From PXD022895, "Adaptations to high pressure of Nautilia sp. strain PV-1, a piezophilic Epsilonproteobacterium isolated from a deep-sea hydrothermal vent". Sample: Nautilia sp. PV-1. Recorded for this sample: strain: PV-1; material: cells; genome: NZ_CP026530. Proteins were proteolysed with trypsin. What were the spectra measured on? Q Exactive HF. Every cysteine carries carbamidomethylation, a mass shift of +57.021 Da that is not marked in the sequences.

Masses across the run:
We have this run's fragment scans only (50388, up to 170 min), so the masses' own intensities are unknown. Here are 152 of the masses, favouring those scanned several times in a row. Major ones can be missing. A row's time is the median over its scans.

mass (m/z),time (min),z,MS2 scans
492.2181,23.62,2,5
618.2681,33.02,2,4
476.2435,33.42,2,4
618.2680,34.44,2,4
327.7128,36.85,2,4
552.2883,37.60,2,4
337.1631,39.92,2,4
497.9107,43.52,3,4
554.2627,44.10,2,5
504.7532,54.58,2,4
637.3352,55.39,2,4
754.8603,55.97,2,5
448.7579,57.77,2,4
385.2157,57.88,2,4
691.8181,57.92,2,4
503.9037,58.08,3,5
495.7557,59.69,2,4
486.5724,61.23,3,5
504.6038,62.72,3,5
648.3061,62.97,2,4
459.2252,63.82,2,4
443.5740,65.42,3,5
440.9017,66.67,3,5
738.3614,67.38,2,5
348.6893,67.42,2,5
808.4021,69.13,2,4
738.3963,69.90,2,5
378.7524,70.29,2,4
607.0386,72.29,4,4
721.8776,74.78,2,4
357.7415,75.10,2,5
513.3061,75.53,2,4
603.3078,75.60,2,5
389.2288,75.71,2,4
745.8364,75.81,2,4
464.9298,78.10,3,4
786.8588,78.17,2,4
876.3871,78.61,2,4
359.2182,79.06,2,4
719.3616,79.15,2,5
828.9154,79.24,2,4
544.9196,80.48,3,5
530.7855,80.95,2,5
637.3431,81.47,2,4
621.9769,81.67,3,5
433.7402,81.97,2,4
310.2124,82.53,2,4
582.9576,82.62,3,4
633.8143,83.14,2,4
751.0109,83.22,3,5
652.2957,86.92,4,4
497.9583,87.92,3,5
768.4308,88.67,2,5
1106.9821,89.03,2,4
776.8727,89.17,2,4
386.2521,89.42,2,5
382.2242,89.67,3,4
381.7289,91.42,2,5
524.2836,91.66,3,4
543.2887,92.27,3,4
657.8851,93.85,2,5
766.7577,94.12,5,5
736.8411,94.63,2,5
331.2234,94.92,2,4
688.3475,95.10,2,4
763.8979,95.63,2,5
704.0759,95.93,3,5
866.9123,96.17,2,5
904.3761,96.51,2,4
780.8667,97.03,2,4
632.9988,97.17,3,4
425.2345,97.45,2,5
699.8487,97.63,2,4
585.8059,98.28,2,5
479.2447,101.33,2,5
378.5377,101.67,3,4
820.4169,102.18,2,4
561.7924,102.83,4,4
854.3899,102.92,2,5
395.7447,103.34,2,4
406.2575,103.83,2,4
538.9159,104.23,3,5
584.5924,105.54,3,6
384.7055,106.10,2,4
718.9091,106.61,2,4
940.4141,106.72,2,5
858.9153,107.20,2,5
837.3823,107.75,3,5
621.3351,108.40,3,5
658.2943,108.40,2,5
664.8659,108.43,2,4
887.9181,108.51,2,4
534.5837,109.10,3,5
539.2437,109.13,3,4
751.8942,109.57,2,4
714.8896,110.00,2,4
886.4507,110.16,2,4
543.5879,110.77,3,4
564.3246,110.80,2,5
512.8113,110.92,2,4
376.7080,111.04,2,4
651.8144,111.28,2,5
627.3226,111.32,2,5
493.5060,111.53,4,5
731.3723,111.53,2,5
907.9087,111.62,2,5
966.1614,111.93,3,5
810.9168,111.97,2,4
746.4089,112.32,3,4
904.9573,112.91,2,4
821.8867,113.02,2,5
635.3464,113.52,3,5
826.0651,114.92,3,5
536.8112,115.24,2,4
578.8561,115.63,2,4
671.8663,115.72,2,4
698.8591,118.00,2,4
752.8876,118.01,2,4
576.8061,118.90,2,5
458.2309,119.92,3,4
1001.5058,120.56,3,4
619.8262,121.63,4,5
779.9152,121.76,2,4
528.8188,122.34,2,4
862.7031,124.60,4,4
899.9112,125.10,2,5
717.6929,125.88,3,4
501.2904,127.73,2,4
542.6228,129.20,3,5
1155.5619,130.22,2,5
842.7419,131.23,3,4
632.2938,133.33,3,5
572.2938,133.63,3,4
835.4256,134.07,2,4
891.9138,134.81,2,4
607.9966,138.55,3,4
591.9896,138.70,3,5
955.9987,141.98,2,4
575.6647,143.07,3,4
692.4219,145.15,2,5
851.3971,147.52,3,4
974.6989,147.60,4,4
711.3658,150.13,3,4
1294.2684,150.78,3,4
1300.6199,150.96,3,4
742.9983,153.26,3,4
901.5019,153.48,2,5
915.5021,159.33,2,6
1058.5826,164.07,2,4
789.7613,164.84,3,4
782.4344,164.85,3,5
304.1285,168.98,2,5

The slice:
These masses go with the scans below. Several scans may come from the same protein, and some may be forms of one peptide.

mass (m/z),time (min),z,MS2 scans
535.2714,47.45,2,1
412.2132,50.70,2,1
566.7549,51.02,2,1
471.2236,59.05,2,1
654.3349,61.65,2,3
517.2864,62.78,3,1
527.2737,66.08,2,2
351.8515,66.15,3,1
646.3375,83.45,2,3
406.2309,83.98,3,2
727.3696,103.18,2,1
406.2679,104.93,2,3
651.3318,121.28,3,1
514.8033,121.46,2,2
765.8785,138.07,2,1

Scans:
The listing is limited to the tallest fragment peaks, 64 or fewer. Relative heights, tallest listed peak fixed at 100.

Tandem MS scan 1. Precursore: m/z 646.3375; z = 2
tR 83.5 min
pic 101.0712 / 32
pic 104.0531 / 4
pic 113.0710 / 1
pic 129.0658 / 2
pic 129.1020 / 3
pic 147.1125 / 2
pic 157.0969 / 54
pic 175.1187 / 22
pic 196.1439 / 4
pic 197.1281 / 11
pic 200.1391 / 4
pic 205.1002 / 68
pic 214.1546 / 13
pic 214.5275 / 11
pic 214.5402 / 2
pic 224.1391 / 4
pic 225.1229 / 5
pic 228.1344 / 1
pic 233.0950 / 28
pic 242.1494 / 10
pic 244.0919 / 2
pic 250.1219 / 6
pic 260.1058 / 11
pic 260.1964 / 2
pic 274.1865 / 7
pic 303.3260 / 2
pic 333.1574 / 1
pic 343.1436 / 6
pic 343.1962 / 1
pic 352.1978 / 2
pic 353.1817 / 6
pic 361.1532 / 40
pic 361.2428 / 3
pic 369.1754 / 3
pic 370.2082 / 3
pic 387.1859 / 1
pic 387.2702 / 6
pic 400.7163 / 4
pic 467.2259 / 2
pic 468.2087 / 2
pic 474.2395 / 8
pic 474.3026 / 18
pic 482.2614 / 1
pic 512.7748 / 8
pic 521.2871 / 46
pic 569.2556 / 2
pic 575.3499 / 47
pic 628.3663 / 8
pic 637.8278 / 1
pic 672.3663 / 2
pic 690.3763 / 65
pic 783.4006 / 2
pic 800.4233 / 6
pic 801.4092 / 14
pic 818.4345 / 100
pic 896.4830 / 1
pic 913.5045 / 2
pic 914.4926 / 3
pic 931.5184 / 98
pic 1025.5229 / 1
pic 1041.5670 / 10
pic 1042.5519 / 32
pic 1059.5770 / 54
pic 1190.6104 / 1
Putative peptide: TMQLQDTSLVR
P(correct): 0.99
Identified fragments:
101.07 → Q immonium
104.05 → M immonium
175.12 → y1
205.10 → a2
214.15 → int QL-CO
233.10 → b2
242.15 → int QL
244.09 → int QD
260.11 → int MQ
274.19 → y2
333.16 → a3
343.14 → b3-H2O
361.15 → b3
370.21 → int QLQ
387.27 → y3
400.72 → y7-H2O++
474.24 → b4
474.30 → y4
521.29 → y9-H2O++
575.35 → y5
637.83 → precursor-NH3++
672.37 → y6-H2O
690.38 → y6
800.42 → y7-H2O
801.41 → y7-NH3
818.43 → y7
913.50 → y8-H2O
914.49 → y8-NH3
931.52 → y8
1041.57 → y9-H2O
1042.55 → y9-NH3
1059.58 → y9
1190.61 → y10

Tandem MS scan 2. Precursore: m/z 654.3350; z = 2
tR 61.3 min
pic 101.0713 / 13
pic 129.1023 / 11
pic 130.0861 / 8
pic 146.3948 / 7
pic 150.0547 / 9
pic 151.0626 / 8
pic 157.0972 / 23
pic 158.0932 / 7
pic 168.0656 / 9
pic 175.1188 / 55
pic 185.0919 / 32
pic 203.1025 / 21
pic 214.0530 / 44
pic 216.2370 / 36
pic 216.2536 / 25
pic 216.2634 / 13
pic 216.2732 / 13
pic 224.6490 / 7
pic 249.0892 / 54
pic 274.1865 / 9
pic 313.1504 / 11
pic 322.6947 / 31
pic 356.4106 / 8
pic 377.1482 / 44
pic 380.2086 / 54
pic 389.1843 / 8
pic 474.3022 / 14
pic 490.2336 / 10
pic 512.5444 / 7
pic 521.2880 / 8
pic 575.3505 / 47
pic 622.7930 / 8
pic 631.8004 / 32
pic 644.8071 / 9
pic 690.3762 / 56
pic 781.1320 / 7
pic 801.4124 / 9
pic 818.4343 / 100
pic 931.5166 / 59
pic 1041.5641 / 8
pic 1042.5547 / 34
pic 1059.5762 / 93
Relative to scan 1, the neutral mass is about 16.00 Da heavier. Recurring here: scan 1's y1, y2, y4, y5, y6, y7, y8 and y9. Shifted by that mass: scan 1's b2 to 249.09, b3 to 377.15, b4 to 490.23.
Putative peptide: TM[+15.9949]QLQDTSLVR
P(correct): 0.99
Identified fragments:
101.07 → Q immonium
158.09 → y1-NH3
175.12 → y1
185.09 → b2-CH4SO
249.09 → b2
274.19 → y2
313.15 → b3-CH4SO
377.15 → b3
389.18 → int M[+15.9949]QL
474.30 → y4
490.23 → b4
521.29 → y9-H2O++
575.35 → y5
690.38 → y6
801.41 → y7-NH3
818.43 → y7
931.52 → y8
1041.56 → y9-H2O
1042.55 → y9-NH3
1059.58 → y9

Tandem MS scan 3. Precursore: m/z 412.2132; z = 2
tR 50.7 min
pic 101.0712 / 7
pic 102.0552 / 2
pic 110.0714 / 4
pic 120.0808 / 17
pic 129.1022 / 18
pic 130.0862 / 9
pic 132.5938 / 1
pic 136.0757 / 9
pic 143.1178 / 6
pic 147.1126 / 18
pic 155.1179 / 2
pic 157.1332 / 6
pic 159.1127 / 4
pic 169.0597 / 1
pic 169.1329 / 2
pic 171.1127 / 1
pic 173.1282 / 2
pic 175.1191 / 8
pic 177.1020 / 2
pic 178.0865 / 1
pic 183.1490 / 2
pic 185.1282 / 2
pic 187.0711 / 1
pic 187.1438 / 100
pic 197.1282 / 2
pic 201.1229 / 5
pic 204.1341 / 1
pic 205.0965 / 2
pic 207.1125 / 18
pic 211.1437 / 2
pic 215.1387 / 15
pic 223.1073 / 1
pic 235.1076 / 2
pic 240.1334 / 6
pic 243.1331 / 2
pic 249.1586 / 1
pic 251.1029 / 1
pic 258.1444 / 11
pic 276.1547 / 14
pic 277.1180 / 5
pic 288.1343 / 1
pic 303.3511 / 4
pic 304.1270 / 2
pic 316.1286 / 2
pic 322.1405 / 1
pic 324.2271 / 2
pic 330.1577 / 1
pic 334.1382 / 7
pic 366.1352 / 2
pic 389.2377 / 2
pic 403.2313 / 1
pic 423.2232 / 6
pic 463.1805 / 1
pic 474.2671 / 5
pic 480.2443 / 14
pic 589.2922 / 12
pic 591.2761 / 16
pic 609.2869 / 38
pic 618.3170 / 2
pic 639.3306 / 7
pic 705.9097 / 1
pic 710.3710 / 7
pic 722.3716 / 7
Putative peptide: TLEGFEK
P(correct): 0.99
Identified fragments:
102.06 → E immonium
120.08 → F immonium
129.10 → y1-H2O
130.09 → y1-NH3
147.11 → y1
169.06 → int EG-H2O
177.10 → int GF-CO
187.07 → int EG
187.14 → a2
197.13 → b2-H2O
205.10 → int GF
215.14 → b2
243.13 → int LE
258.14 → y2-H2O
276.15 → y2
277.12 → int FE
316.13 → int EGF-H2O
334.14 → int EGF
423.22 → y3
463.18 → int EGFE
480.24 → y4
591.28 → y5-H2O
609.29 → y5
722.37 → y6

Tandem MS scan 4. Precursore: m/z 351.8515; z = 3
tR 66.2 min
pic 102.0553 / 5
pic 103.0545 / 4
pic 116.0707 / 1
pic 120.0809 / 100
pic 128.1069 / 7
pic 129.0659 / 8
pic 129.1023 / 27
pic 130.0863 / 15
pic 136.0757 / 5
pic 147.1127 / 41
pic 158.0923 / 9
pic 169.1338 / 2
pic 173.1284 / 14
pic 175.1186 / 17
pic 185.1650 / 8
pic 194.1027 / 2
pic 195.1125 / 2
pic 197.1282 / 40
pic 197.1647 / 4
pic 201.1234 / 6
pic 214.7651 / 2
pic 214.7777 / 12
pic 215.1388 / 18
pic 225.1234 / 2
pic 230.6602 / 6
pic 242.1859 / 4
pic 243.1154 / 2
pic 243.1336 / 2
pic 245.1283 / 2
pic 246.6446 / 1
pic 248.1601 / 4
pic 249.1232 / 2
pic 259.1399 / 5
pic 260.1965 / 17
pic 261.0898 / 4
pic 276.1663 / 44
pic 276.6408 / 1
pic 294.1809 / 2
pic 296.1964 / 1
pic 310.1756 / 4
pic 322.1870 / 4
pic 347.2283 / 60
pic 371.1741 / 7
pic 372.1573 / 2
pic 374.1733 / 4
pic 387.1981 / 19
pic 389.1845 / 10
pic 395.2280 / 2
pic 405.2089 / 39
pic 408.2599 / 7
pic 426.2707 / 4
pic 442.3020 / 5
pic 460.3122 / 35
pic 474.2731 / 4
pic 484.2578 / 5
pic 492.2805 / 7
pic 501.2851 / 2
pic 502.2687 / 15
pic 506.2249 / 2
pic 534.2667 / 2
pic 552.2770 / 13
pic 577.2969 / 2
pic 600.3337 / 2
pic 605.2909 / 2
Putative peptide: KMELFETR
P(correct): 0.99
Identified fragments:
102.06 → E immonium
120.08 → F immonium
158.09 → y1-NH3
175.12 → y1
194.10 → y3-H2O++
215.14 → int EL-CO
225.12 → int EL-H2O
243.12 → b2-NH3
243.13 → int EL
259.14 → y2-NH3
261.09 → int ME
276.17 → y2
276.64 → y4++
371.17 → b3-H2O
372.16 → b3-NH3
374.17 → int MEL
387.20 → y3-H2O
389.18 → b3
405.21 → y3
474.27 → a4
484.26 → b4-H2O
502.27 → b4
534.27 → y4-H2O
552.28 → y4

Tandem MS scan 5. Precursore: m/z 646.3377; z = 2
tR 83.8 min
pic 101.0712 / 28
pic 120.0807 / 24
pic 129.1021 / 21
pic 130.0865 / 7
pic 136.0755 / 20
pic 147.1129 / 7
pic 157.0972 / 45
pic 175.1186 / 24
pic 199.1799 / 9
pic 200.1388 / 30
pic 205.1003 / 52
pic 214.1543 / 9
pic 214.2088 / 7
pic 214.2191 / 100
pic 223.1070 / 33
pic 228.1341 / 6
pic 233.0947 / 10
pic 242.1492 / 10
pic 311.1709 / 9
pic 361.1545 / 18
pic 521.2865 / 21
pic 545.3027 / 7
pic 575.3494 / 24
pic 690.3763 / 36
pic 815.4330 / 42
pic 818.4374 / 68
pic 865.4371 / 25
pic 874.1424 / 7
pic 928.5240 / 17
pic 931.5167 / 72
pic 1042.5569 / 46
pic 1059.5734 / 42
Same precursor as scan 1 and at about the same time. Shared peaks include that scan's b2, b3, y1, y5, y6, y7, y8 and y9.
Putative peptide: TMQLQDTSLVR
P(correct): 0.99
Identified fragments:
101.07 → Q immonium
175.12 → y1
205.10 → a2
214.15 → int QL-CO
233.09 → b2
242.15 → int QL
361.15 → b3
521.29 → y9-H2O++
575.35 → y5
690.38 → y6
818.44 → y7
931.52 → y8
1042.56 → y9-NH3
1059.57 → y9

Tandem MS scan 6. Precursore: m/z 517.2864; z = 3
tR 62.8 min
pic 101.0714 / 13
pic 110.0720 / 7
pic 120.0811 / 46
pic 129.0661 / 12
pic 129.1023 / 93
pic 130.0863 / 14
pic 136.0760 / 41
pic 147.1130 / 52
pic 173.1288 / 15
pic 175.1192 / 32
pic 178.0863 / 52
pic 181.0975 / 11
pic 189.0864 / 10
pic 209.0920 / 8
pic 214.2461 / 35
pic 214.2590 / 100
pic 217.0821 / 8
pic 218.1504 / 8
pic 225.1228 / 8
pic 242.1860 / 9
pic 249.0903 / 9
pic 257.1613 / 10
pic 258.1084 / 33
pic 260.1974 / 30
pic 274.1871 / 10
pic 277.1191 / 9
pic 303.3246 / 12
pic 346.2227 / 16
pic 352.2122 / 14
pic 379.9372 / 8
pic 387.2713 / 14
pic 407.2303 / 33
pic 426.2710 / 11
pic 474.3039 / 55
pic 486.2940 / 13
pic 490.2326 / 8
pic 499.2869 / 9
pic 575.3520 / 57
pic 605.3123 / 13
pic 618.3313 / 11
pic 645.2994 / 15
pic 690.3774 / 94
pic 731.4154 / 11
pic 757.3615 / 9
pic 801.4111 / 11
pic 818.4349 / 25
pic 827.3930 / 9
Putative peptide: LKTM[+15.9949]QLQDTSLVR as its M+1 isotope
P(correct): 0.99
Identified fragments:
101.07 → Q immonium
175.12 → y1
242.19 → b2
257.16 → y2-NH3
274.19 → y2
387.27 → y3
426.27 → b4-CH4SO
474.30 → y4
490.23 → int TM[+15.9949]QL
575.35 → y5
618.33 → b5
690.38 → y6
731.42 → b6
801.41 → y7-NH3
818.43 → y7

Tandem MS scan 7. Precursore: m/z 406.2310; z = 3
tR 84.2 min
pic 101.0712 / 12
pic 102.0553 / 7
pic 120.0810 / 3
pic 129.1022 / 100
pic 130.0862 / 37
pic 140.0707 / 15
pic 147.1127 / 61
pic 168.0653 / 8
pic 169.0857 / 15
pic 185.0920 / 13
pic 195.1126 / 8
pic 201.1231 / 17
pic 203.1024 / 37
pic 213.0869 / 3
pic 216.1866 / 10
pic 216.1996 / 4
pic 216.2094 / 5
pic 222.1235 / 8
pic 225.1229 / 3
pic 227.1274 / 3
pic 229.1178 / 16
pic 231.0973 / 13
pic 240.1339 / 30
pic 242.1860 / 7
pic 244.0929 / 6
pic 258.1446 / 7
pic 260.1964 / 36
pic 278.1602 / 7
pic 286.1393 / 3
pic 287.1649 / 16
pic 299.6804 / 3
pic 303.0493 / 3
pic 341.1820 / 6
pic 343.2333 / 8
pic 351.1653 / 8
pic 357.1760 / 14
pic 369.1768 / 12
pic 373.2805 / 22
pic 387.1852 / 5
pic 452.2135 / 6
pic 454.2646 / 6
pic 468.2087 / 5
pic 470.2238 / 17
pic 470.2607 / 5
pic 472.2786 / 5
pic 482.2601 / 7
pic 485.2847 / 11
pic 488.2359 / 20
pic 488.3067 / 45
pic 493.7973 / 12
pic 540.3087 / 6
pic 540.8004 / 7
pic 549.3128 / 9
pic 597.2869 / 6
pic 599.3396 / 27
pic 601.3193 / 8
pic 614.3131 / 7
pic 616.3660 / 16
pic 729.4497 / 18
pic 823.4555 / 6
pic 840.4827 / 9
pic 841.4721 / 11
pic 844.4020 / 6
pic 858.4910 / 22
Putative peptide: SE[+14.0157]KELQDLLK
P(correct): 0.85
Other possibilities: something else (prob. 0.15)
Identified fragments:
101.07 → Q immonium
102.06 → E immonium
129.10 → y1-H2O
130.09 → y1-NH3
147.11 → y1
201.12 → int DL-CO
203.10 → a2
213.09 → b2-H2O
229.12 → int DL
231.10 → b2
240.13 → int KE-H2O
242.19 → y2-H2O
244.09 → int QD
258.14 → int KE
260.20 → y2
299.68 → y5-H2O++
341.18 → b3-H2O
357.18 → int LQD
373.28 → y3
470.22 → b4-H2O
470.26 → int LQDL
485.28 → y8-NH3++
488.24 → b4
488.31 → y4
493.80 → y8++
599.34 → y5-NH3
601.32 → b5
616.37 → y5
729.45 → y6
840.48 → y7-H2O
841.47 → y7-NH3
844.40 → b7
858.49 → y7

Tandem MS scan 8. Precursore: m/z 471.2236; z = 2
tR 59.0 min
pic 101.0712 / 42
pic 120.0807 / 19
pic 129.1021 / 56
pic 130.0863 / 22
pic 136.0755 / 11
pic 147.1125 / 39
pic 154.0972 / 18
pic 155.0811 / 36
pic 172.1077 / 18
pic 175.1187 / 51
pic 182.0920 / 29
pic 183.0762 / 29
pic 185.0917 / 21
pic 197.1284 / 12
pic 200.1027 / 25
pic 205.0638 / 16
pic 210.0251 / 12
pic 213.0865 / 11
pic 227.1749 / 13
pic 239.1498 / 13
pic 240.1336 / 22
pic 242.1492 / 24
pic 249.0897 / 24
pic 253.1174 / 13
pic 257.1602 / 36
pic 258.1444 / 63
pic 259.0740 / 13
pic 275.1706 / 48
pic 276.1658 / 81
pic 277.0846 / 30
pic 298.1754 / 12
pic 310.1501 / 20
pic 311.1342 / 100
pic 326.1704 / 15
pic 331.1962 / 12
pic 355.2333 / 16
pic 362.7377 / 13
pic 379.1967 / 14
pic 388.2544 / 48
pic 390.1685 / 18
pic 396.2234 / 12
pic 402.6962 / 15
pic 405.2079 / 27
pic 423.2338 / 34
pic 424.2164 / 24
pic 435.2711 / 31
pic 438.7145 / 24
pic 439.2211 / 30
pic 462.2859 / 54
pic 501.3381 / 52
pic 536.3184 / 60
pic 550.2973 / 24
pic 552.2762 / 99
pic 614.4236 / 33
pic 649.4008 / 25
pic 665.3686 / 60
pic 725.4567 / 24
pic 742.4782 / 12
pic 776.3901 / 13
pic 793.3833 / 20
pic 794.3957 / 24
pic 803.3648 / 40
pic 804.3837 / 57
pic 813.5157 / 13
Against scan 4, the neutral mass is about 112.10 Da lighter. The peaks in common include that scan's y1, y2, y3 and y4. Moved by the same mass: scan 4's b3 to 277.08 (b2 here), b4 to 390.17 (b3 here).
Putative peptide: M[+15.9949]ELFETR
P(correct): 0.99
Identified fragments:
120.08 → F immonium
175.12 → y1
213.09 → b2-CH4SO
249.09 → a2
259.07 → b2-H2O
276.17 → y2
277.08 → b2
326.17 → b3-CH4SO
390.17 → b3
405.21 → y3
439.22 → precursor-CH4SO++
552.28 → y4
776.39 → y6-H2O
794.40 → y6

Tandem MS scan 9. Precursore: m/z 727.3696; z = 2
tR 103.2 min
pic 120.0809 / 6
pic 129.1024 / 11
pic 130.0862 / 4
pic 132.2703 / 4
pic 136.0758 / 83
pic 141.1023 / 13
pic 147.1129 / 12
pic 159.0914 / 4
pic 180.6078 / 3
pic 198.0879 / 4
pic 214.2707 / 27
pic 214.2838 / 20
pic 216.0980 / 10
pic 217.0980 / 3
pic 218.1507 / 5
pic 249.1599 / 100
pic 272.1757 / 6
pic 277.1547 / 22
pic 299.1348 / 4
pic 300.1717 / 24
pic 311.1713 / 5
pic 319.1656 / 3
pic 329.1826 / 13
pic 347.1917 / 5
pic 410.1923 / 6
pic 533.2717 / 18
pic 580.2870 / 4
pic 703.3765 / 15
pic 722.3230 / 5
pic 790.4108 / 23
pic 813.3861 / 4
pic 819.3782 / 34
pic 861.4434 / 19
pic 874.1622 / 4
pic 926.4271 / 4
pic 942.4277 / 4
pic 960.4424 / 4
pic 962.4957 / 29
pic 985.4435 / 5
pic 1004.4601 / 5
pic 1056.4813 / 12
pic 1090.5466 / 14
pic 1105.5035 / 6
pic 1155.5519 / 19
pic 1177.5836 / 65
Putative peptide: YLSGATASGLWEAK
P(correct): 0.99
Identified fragments:
129.10 → y1-H2O
130.09 → y1-NH3
136.08 → Y immonium
147.11 → y1
159.09 → W immonium
198.09 → int SGA-H2O
216.10 → int SGA
218.15 → y2
249.16 → a2
272.18 → int LW-CO
277.15 → b2
300.17 → int LW
329.18 → y3-H2O
347.19 → y3
533.27 → y4
580.29 → y12-H2O++
703.38 → y6
790.41 → y7
861.44 → y8
962.50 → y9
1090.55 → y11
1177.58 → y12

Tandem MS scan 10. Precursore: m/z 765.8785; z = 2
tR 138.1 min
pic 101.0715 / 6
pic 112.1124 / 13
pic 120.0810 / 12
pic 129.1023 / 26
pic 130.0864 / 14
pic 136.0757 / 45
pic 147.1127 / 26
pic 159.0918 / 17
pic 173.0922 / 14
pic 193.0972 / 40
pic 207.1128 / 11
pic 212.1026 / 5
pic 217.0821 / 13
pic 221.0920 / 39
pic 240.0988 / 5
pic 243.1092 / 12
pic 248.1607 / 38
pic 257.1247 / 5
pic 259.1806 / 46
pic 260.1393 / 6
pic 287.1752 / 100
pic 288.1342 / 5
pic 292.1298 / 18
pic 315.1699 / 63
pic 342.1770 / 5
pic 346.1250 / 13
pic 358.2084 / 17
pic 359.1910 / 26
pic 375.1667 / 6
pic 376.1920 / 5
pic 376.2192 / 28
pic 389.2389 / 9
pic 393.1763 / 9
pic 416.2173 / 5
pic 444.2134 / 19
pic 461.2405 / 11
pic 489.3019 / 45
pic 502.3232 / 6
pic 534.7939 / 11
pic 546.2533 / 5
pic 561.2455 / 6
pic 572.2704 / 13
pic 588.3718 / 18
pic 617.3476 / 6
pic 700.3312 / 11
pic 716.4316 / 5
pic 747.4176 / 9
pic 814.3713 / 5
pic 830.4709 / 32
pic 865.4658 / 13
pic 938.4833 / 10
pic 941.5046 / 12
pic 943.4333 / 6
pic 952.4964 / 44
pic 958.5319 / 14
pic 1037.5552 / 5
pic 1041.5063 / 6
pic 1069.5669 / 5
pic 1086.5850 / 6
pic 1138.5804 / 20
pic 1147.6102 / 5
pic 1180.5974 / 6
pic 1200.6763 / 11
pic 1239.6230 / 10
Putative peptide: GYATWSTFDLLEK
P(correct): 0.99
Identified fragments:
120.08 → F immonium
129.10 → y1-H2O
130.09 → y1-NH3
136.08 → Y immonium
147.11 → y1
159.09 → W immonium
193.10 → a2
221.09 → b2
292.13 → b3
375.17 → b4-H2O
389.24 → y3
393.18 → b4
502.32 → y4
561.25 → b5-H2O
617.35 → y5
865.47 → y7
952.50 → y8
1138.58 → y9
1239.62 → y10

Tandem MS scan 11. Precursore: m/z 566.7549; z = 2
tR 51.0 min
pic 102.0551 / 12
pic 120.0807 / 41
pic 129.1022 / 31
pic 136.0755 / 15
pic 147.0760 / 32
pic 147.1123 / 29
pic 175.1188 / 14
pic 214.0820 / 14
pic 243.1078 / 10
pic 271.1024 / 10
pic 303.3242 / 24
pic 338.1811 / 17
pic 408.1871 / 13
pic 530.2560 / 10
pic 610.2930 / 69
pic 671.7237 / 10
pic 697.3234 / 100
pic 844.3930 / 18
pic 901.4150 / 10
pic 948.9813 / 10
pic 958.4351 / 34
Putative peptide: no peptide assigned

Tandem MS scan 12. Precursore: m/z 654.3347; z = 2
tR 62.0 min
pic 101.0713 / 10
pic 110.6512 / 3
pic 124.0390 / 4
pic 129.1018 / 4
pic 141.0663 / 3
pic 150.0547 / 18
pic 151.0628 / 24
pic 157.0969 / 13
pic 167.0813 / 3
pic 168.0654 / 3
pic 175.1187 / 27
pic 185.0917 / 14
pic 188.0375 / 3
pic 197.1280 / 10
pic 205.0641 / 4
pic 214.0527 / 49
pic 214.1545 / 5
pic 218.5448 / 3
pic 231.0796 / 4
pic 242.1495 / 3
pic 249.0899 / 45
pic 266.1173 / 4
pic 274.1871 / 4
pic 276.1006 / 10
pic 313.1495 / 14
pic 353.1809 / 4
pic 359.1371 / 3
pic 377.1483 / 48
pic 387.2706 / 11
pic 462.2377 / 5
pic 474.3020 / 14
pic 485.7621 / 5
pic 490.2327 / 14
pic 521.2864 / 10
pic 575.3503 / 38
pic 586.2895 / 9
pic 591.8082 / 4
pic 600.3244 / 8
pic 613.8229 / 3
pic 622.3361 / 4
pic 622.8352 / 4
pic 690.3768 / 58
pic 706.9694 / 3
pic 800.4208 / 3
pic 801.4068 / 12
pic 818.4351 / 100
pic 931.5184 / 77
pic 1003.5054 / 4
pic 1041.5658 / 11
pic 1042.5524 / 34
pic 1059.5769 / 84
Same precursor as scan 2. The peaks in common include scan 2's y1, y2, y4, y5, y6, y7, y8 and y9.
Putative peptide: TM[+15.9949]QLQDTSLVR
P(correct): 0.99
Identified fragments:
101.07 → Q immonium
175.12 → y1
185.09 → b2-CH4SO
214.15 → int QL-CO
231.08 → b2-H2O
242.15 → int QL
249.09 → b2
274.19 → y2
276.10 → int M[+15.9949]Q
313.15 → b3-CH4SO
359.14 → b3-H2O
377.15 → b3
387.27 → y3
462.24 → a4
474.30 → y4
490.23 → b4
521.29 → y9-H2O++
575.35 → y5
622.34 → precursor-CH4SO++
622.84 → precursor-CH4SO++ iso1
690.38 → y6
800.42 → y7-H2O
801.41 → y7-NH3
818.44 → y7
931.52 → y8
1041.57 → y9-H2O
1042.55 → y9-NH3
1059.58 → y9

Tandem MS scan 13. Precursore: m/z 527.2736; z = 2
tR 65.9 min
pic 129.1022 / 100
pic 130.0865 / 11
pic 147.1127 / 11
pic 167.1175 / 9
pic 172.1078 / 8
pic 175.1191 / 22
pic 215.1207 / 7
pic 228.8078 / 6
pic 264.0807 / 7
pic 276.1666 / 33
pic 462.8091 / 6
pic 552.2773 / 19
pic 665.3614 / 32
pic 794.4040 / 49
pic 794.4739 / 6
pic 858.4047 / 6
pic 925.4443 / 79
Same neutral mass as scan 4, in a different charge state and at about the same time. Recurring here: that scan's y1, y2 and y4.
Putative peptide: KMELFETR
P(correct): 0.99
Identified fragments:
175.12 → y1
276.17 → y2
552.28 → y4
665.36 → y5
794.40 → y6
925.44 → y7

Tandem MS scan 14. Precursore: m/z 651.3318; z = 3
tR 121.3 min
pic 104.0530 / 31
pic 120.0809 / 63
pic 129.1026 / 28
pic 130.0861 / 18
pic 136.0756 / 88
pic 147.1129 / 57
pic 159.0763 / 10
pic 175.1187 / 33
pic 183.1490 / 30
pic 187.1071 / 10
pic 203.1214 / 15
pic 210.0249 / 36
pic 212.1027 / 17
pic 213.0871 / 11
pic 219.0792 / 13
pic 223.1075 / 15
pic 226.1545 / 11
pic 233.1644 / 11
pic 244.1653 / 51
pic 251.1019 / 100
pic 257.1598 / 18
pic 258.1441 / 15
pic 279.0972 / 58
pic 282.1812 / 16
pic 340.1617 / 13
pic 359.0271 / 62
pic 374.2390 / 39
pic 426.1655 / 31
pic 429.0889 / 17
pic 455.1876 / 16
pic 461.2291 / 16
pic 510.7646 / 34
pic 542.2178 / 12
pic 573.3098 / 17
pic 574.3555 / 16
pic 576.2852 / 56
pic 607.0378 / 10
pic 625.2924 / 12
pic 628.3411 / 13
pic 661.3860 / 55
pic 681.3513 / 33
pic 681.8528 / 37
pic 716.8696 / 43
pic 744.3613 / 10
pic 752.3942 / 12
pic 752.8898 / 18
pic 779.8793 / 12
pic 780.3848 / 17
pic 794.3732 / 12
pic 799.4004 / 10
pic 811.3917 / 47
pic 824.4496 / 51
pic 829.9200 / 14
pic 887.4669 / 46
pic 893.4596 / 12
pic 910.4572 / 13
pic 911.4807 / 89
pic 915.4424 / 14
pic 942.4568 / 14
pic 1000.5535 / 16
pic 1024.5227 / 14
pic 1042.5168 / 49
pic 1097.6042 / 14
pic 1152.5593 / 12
Putative peptide: unknown

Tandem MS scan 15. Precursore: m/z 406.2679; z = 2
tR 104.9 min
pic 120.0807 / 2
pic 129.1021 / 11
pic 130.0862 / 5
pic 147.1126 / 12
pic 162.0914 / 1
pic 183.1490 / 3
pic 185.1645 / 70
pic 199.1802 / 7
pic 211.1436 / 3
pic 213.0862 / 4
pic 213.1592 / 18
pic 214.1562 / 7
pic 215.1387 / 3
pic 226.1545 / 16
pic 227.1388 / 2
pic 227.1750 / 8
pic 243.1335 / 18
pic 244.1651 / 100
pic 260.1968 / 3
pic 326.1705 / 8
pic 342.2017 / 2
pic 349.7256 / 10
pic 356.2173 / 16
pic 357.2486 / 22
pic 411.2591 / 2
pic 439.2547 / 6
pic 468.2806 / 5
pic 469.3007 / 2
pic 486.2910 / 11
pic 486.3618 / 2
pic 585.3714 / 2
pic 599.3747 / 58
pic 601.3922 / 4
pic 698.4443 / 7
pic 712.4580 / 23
Putative peptide: LPDIIIK
P(correct): 0.90
Identified fragments:
129.10 → y1-H2O
130.09 → y1-NH3
147.11 → y1
183.15 → a2
211.14 → b2
260.20 → y2
326.17 → b3
349.73 → y6++
411.26 → a4
439.25 → b4
486.36 → y4
601.39 → y5
698.44 → y6
Probably co-isolated: VLLELPK (2+, m/z 406.27): b2 213.16, y2 244.17, y3 357.25, y4 486.29, y5 599.37, y6 712.46

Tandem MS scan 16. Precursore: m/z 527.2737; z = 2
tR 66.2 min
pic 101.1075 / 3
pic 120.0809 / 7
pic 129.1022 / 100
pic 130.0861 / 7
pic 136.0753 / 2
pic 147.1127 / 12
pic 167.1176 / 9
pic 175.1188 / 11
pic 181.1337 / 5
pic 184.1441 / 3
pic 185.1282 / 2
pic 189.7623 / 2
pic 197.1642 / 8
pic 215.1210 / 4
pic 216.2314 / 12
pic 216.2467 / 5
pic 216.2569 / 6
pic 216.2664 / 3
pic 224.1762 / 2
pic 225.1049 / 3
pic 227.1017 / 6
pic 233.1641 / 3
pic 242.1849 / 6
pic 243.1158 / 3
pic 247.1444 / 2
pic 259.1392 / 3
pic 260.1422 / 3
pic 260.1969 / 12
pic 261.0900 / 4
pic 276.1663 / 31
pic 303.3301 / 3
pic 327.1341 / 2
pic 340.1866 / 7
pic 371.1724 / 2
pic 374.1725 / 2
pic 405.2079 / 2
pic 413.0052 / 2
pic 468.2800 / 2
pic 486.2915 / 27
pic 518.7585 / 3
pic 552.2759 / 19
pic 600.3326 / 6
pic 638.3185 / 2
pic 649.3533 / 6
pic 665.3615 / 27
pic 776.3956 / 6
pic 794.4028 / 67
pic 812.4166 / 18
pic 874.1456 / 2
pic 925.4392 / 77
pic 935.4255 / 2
The same neutral mass as scan 4, at another charge and at about the same time. The peaks in common include scan 4's y1, y2, y3 and y4.
Putative peptide: KMELFETR
P(correct): 0.99
Identified fragments:
101.11 → a1
120.08 → F immonium
175.12 → y1
243.12 → b2-NH3
259.14 → y2-NH3
260.14 → b2
261.09 → int ME
276.17 → y2
371.17 → b3-H2O
374.17 → int MEL
405.21 → y3
518.76 → precursor-NH3++
552.28 → y4
665.36 → y5
776.40 → y6-H2O
794.40 → y6
925.44 → y7

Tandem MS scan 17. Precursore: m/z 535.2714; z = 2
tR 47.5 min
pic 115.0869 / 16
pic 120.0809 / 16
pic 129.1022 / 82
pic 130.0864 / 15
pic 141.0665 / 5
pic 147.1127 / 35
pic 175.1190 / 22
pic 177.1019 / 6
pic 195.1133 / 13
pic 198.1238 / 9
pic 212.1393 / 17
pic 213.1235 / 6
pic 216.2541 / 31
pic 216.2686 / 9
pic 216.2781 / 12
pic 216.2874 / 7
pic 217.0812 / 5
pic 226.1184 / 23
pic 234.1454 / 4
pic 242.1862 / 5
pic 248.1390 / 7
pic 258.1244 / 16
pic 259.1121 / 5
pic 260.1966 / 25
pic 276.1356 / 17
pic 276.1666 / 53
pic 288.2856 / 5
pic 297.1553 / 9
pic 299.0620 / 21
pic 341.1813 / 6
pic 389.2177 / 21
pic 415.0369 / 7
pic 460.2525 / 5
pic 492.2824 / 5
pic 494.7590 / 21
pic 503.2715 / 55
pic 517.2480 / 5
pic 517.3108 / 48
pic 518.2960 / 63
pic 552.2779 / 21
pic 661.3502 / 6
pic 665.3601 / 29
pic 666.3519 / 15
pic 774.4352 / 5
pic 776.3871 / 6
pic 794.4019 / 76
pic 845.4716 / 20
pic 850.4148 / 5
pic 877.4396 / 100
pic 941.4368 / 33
Relative to scan 16, this peptide measures about 16.00 Da heavier. Shared peaks include scan 16's y1, y2, y4, y5 and y6. Moved by the same mass: scan 16's b2 to 276.14, y7 to 941.44.
Putative peptide: KM[+15.9949]ELFETR
P(correct): 0.99
Identified fragments:
120.08 → F immonium
175.12 → y1
212.14 → b2-CH4SO
248.14 → a2
258.12 → b2-H2O
259.11 → b2-NH3
276.14 → b2
276.17 → y2
341.18 → b3-CH4SO
503.27 → precursor-CH4SO++
552.28 → y4
665.36 → y5
776.39 → y6-H2O
794.40 → y6
877.44 → y7-CH4SO
941.44 → y7

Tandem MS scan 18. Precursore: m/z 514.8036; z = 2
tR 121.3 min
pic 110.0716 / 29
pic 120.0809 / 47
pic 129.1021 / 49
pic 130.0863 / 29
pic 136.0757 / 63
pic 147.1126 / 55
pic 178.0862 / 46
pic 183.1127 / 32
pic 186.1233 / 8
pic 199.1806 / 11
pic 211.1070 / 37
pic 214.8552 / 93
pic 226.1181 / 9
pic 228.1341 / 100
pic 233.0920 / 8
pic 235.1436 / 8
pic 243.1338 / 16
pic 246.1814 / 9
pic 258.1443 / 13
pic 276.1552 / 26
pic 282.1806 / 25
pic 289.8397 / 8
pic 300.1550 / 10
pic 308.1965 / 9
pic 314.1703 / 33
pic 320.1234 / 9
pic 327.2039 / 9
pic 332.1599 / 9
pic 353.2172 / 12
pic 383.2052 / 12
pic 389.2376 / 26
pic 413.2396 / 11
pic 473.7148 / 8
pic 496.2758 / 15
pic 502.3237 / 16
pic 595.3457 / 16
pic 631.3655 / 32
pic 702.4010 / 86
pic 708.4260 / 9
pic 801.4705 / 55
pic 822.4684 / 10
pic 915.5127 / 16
Putative peptide: no peptide assigned

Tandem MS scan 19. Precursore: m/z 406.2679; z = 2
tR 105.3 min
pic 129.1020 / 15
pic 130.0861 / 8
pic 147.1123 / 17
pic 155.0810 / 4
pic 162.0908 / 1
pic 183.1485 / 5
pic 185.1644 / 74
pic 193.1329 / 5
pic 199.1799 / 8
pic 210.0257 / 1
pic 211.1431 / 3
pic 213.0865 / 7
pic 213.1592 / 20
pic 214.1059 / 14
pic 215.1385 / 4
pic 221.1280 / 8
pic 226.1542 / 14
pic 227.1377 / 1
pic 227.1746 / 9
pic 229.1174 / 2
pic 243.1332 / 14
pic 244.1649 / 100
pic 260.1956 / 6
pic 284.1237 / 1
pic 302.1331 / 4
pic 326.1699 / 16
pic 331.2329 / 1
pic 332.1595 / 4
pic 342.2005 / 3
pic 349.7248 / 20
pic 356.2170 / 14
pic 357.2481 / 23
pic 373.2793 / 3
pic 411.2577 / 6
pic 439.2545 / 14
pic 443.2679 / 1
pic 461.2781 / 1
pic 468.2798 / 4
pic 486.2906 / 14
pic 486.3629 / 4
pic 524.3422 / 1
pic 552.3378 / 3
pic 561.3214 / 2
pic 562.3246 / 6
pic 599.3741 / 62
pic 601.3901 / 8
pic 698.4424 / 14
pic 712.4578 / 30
Same precursor as scan 15 and at about the same time. Shared peaks include that scan's b3, b4, y1, y2, y4, y5, y6 and y6++.
Putative peptide: LPDIIIK
P(correct): 0.95
Identified fragments:
129.10 → y1-H2O
130.09 → y1-NH3
147.11 → y1
183.15 → a2
193.13 → b2-H2O
211.14 → b2
260.20 → y2
326.17 → b3
342.20 → int DII
349.72 → y6++
373.28 → y3
411.26 → a4
439.25 → b4
486.36 → y4
524.34 → a5
552.34 → b5
601.39 → y5
698.44 → y6
Probably co-isolated: VLLELPK (2+, m/z 406.27): b2 213.16, y2 244.16, y3 357.25, y4 486.29, y5 599.37, y6 712.46

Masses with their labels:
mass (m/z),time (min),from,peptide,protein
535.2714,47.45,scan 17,KM[+15.9949]ELFETR,rpmC
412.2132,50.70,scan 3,TLEGFEK,nspC
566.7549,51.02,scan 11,unknown,-
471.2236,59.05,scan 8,M[+15.9949]ELFETR,rpmC
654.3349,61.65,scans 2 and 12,TM[+15.9949]QLQDTSLVR,rpmC
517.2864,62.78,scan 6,LKTM[+15.9949]QLQDTSLVR as its M+1 isotope,rpmC
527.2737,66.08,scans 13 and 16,KMELFETR,rpmC
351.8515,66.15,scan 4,KMELFETR,rpmC
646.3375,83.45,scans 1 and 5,TMQLQDTSLVR,rpmC
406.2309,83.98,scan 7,SE[+14.0157]KELQDLLK,rpmC
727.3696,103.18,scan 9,YLSGATASGLWEAK,nspC
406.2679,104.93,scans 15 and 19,LPDIIIK,nspC
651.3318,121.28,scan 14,unknown,-
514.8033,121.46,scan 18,unknown,-
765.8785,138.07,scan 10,GYATWSTFDLLEK,nspC

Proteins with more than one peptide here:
- Scans 1, 2, 4, 5, 6, 7, 8, 12, 13, 16 and 17: 5 peptides of Large ribosomal subunit protein uL29 (rpmC, B9L6M5, Nautilia profundicola). These scans cover residues 15-24, 27-34 and 37-49 of its 68 residues.
- Scans 3, 9, 10, 15 and 19: 4 peptides of Carboxynorspermidine/carboxyspermidine decarboxylase (nspC, B9L7D6, Nautilia profundicola). These scans cover residues 39-65, 176-182 and 343-349 of its 371 residues.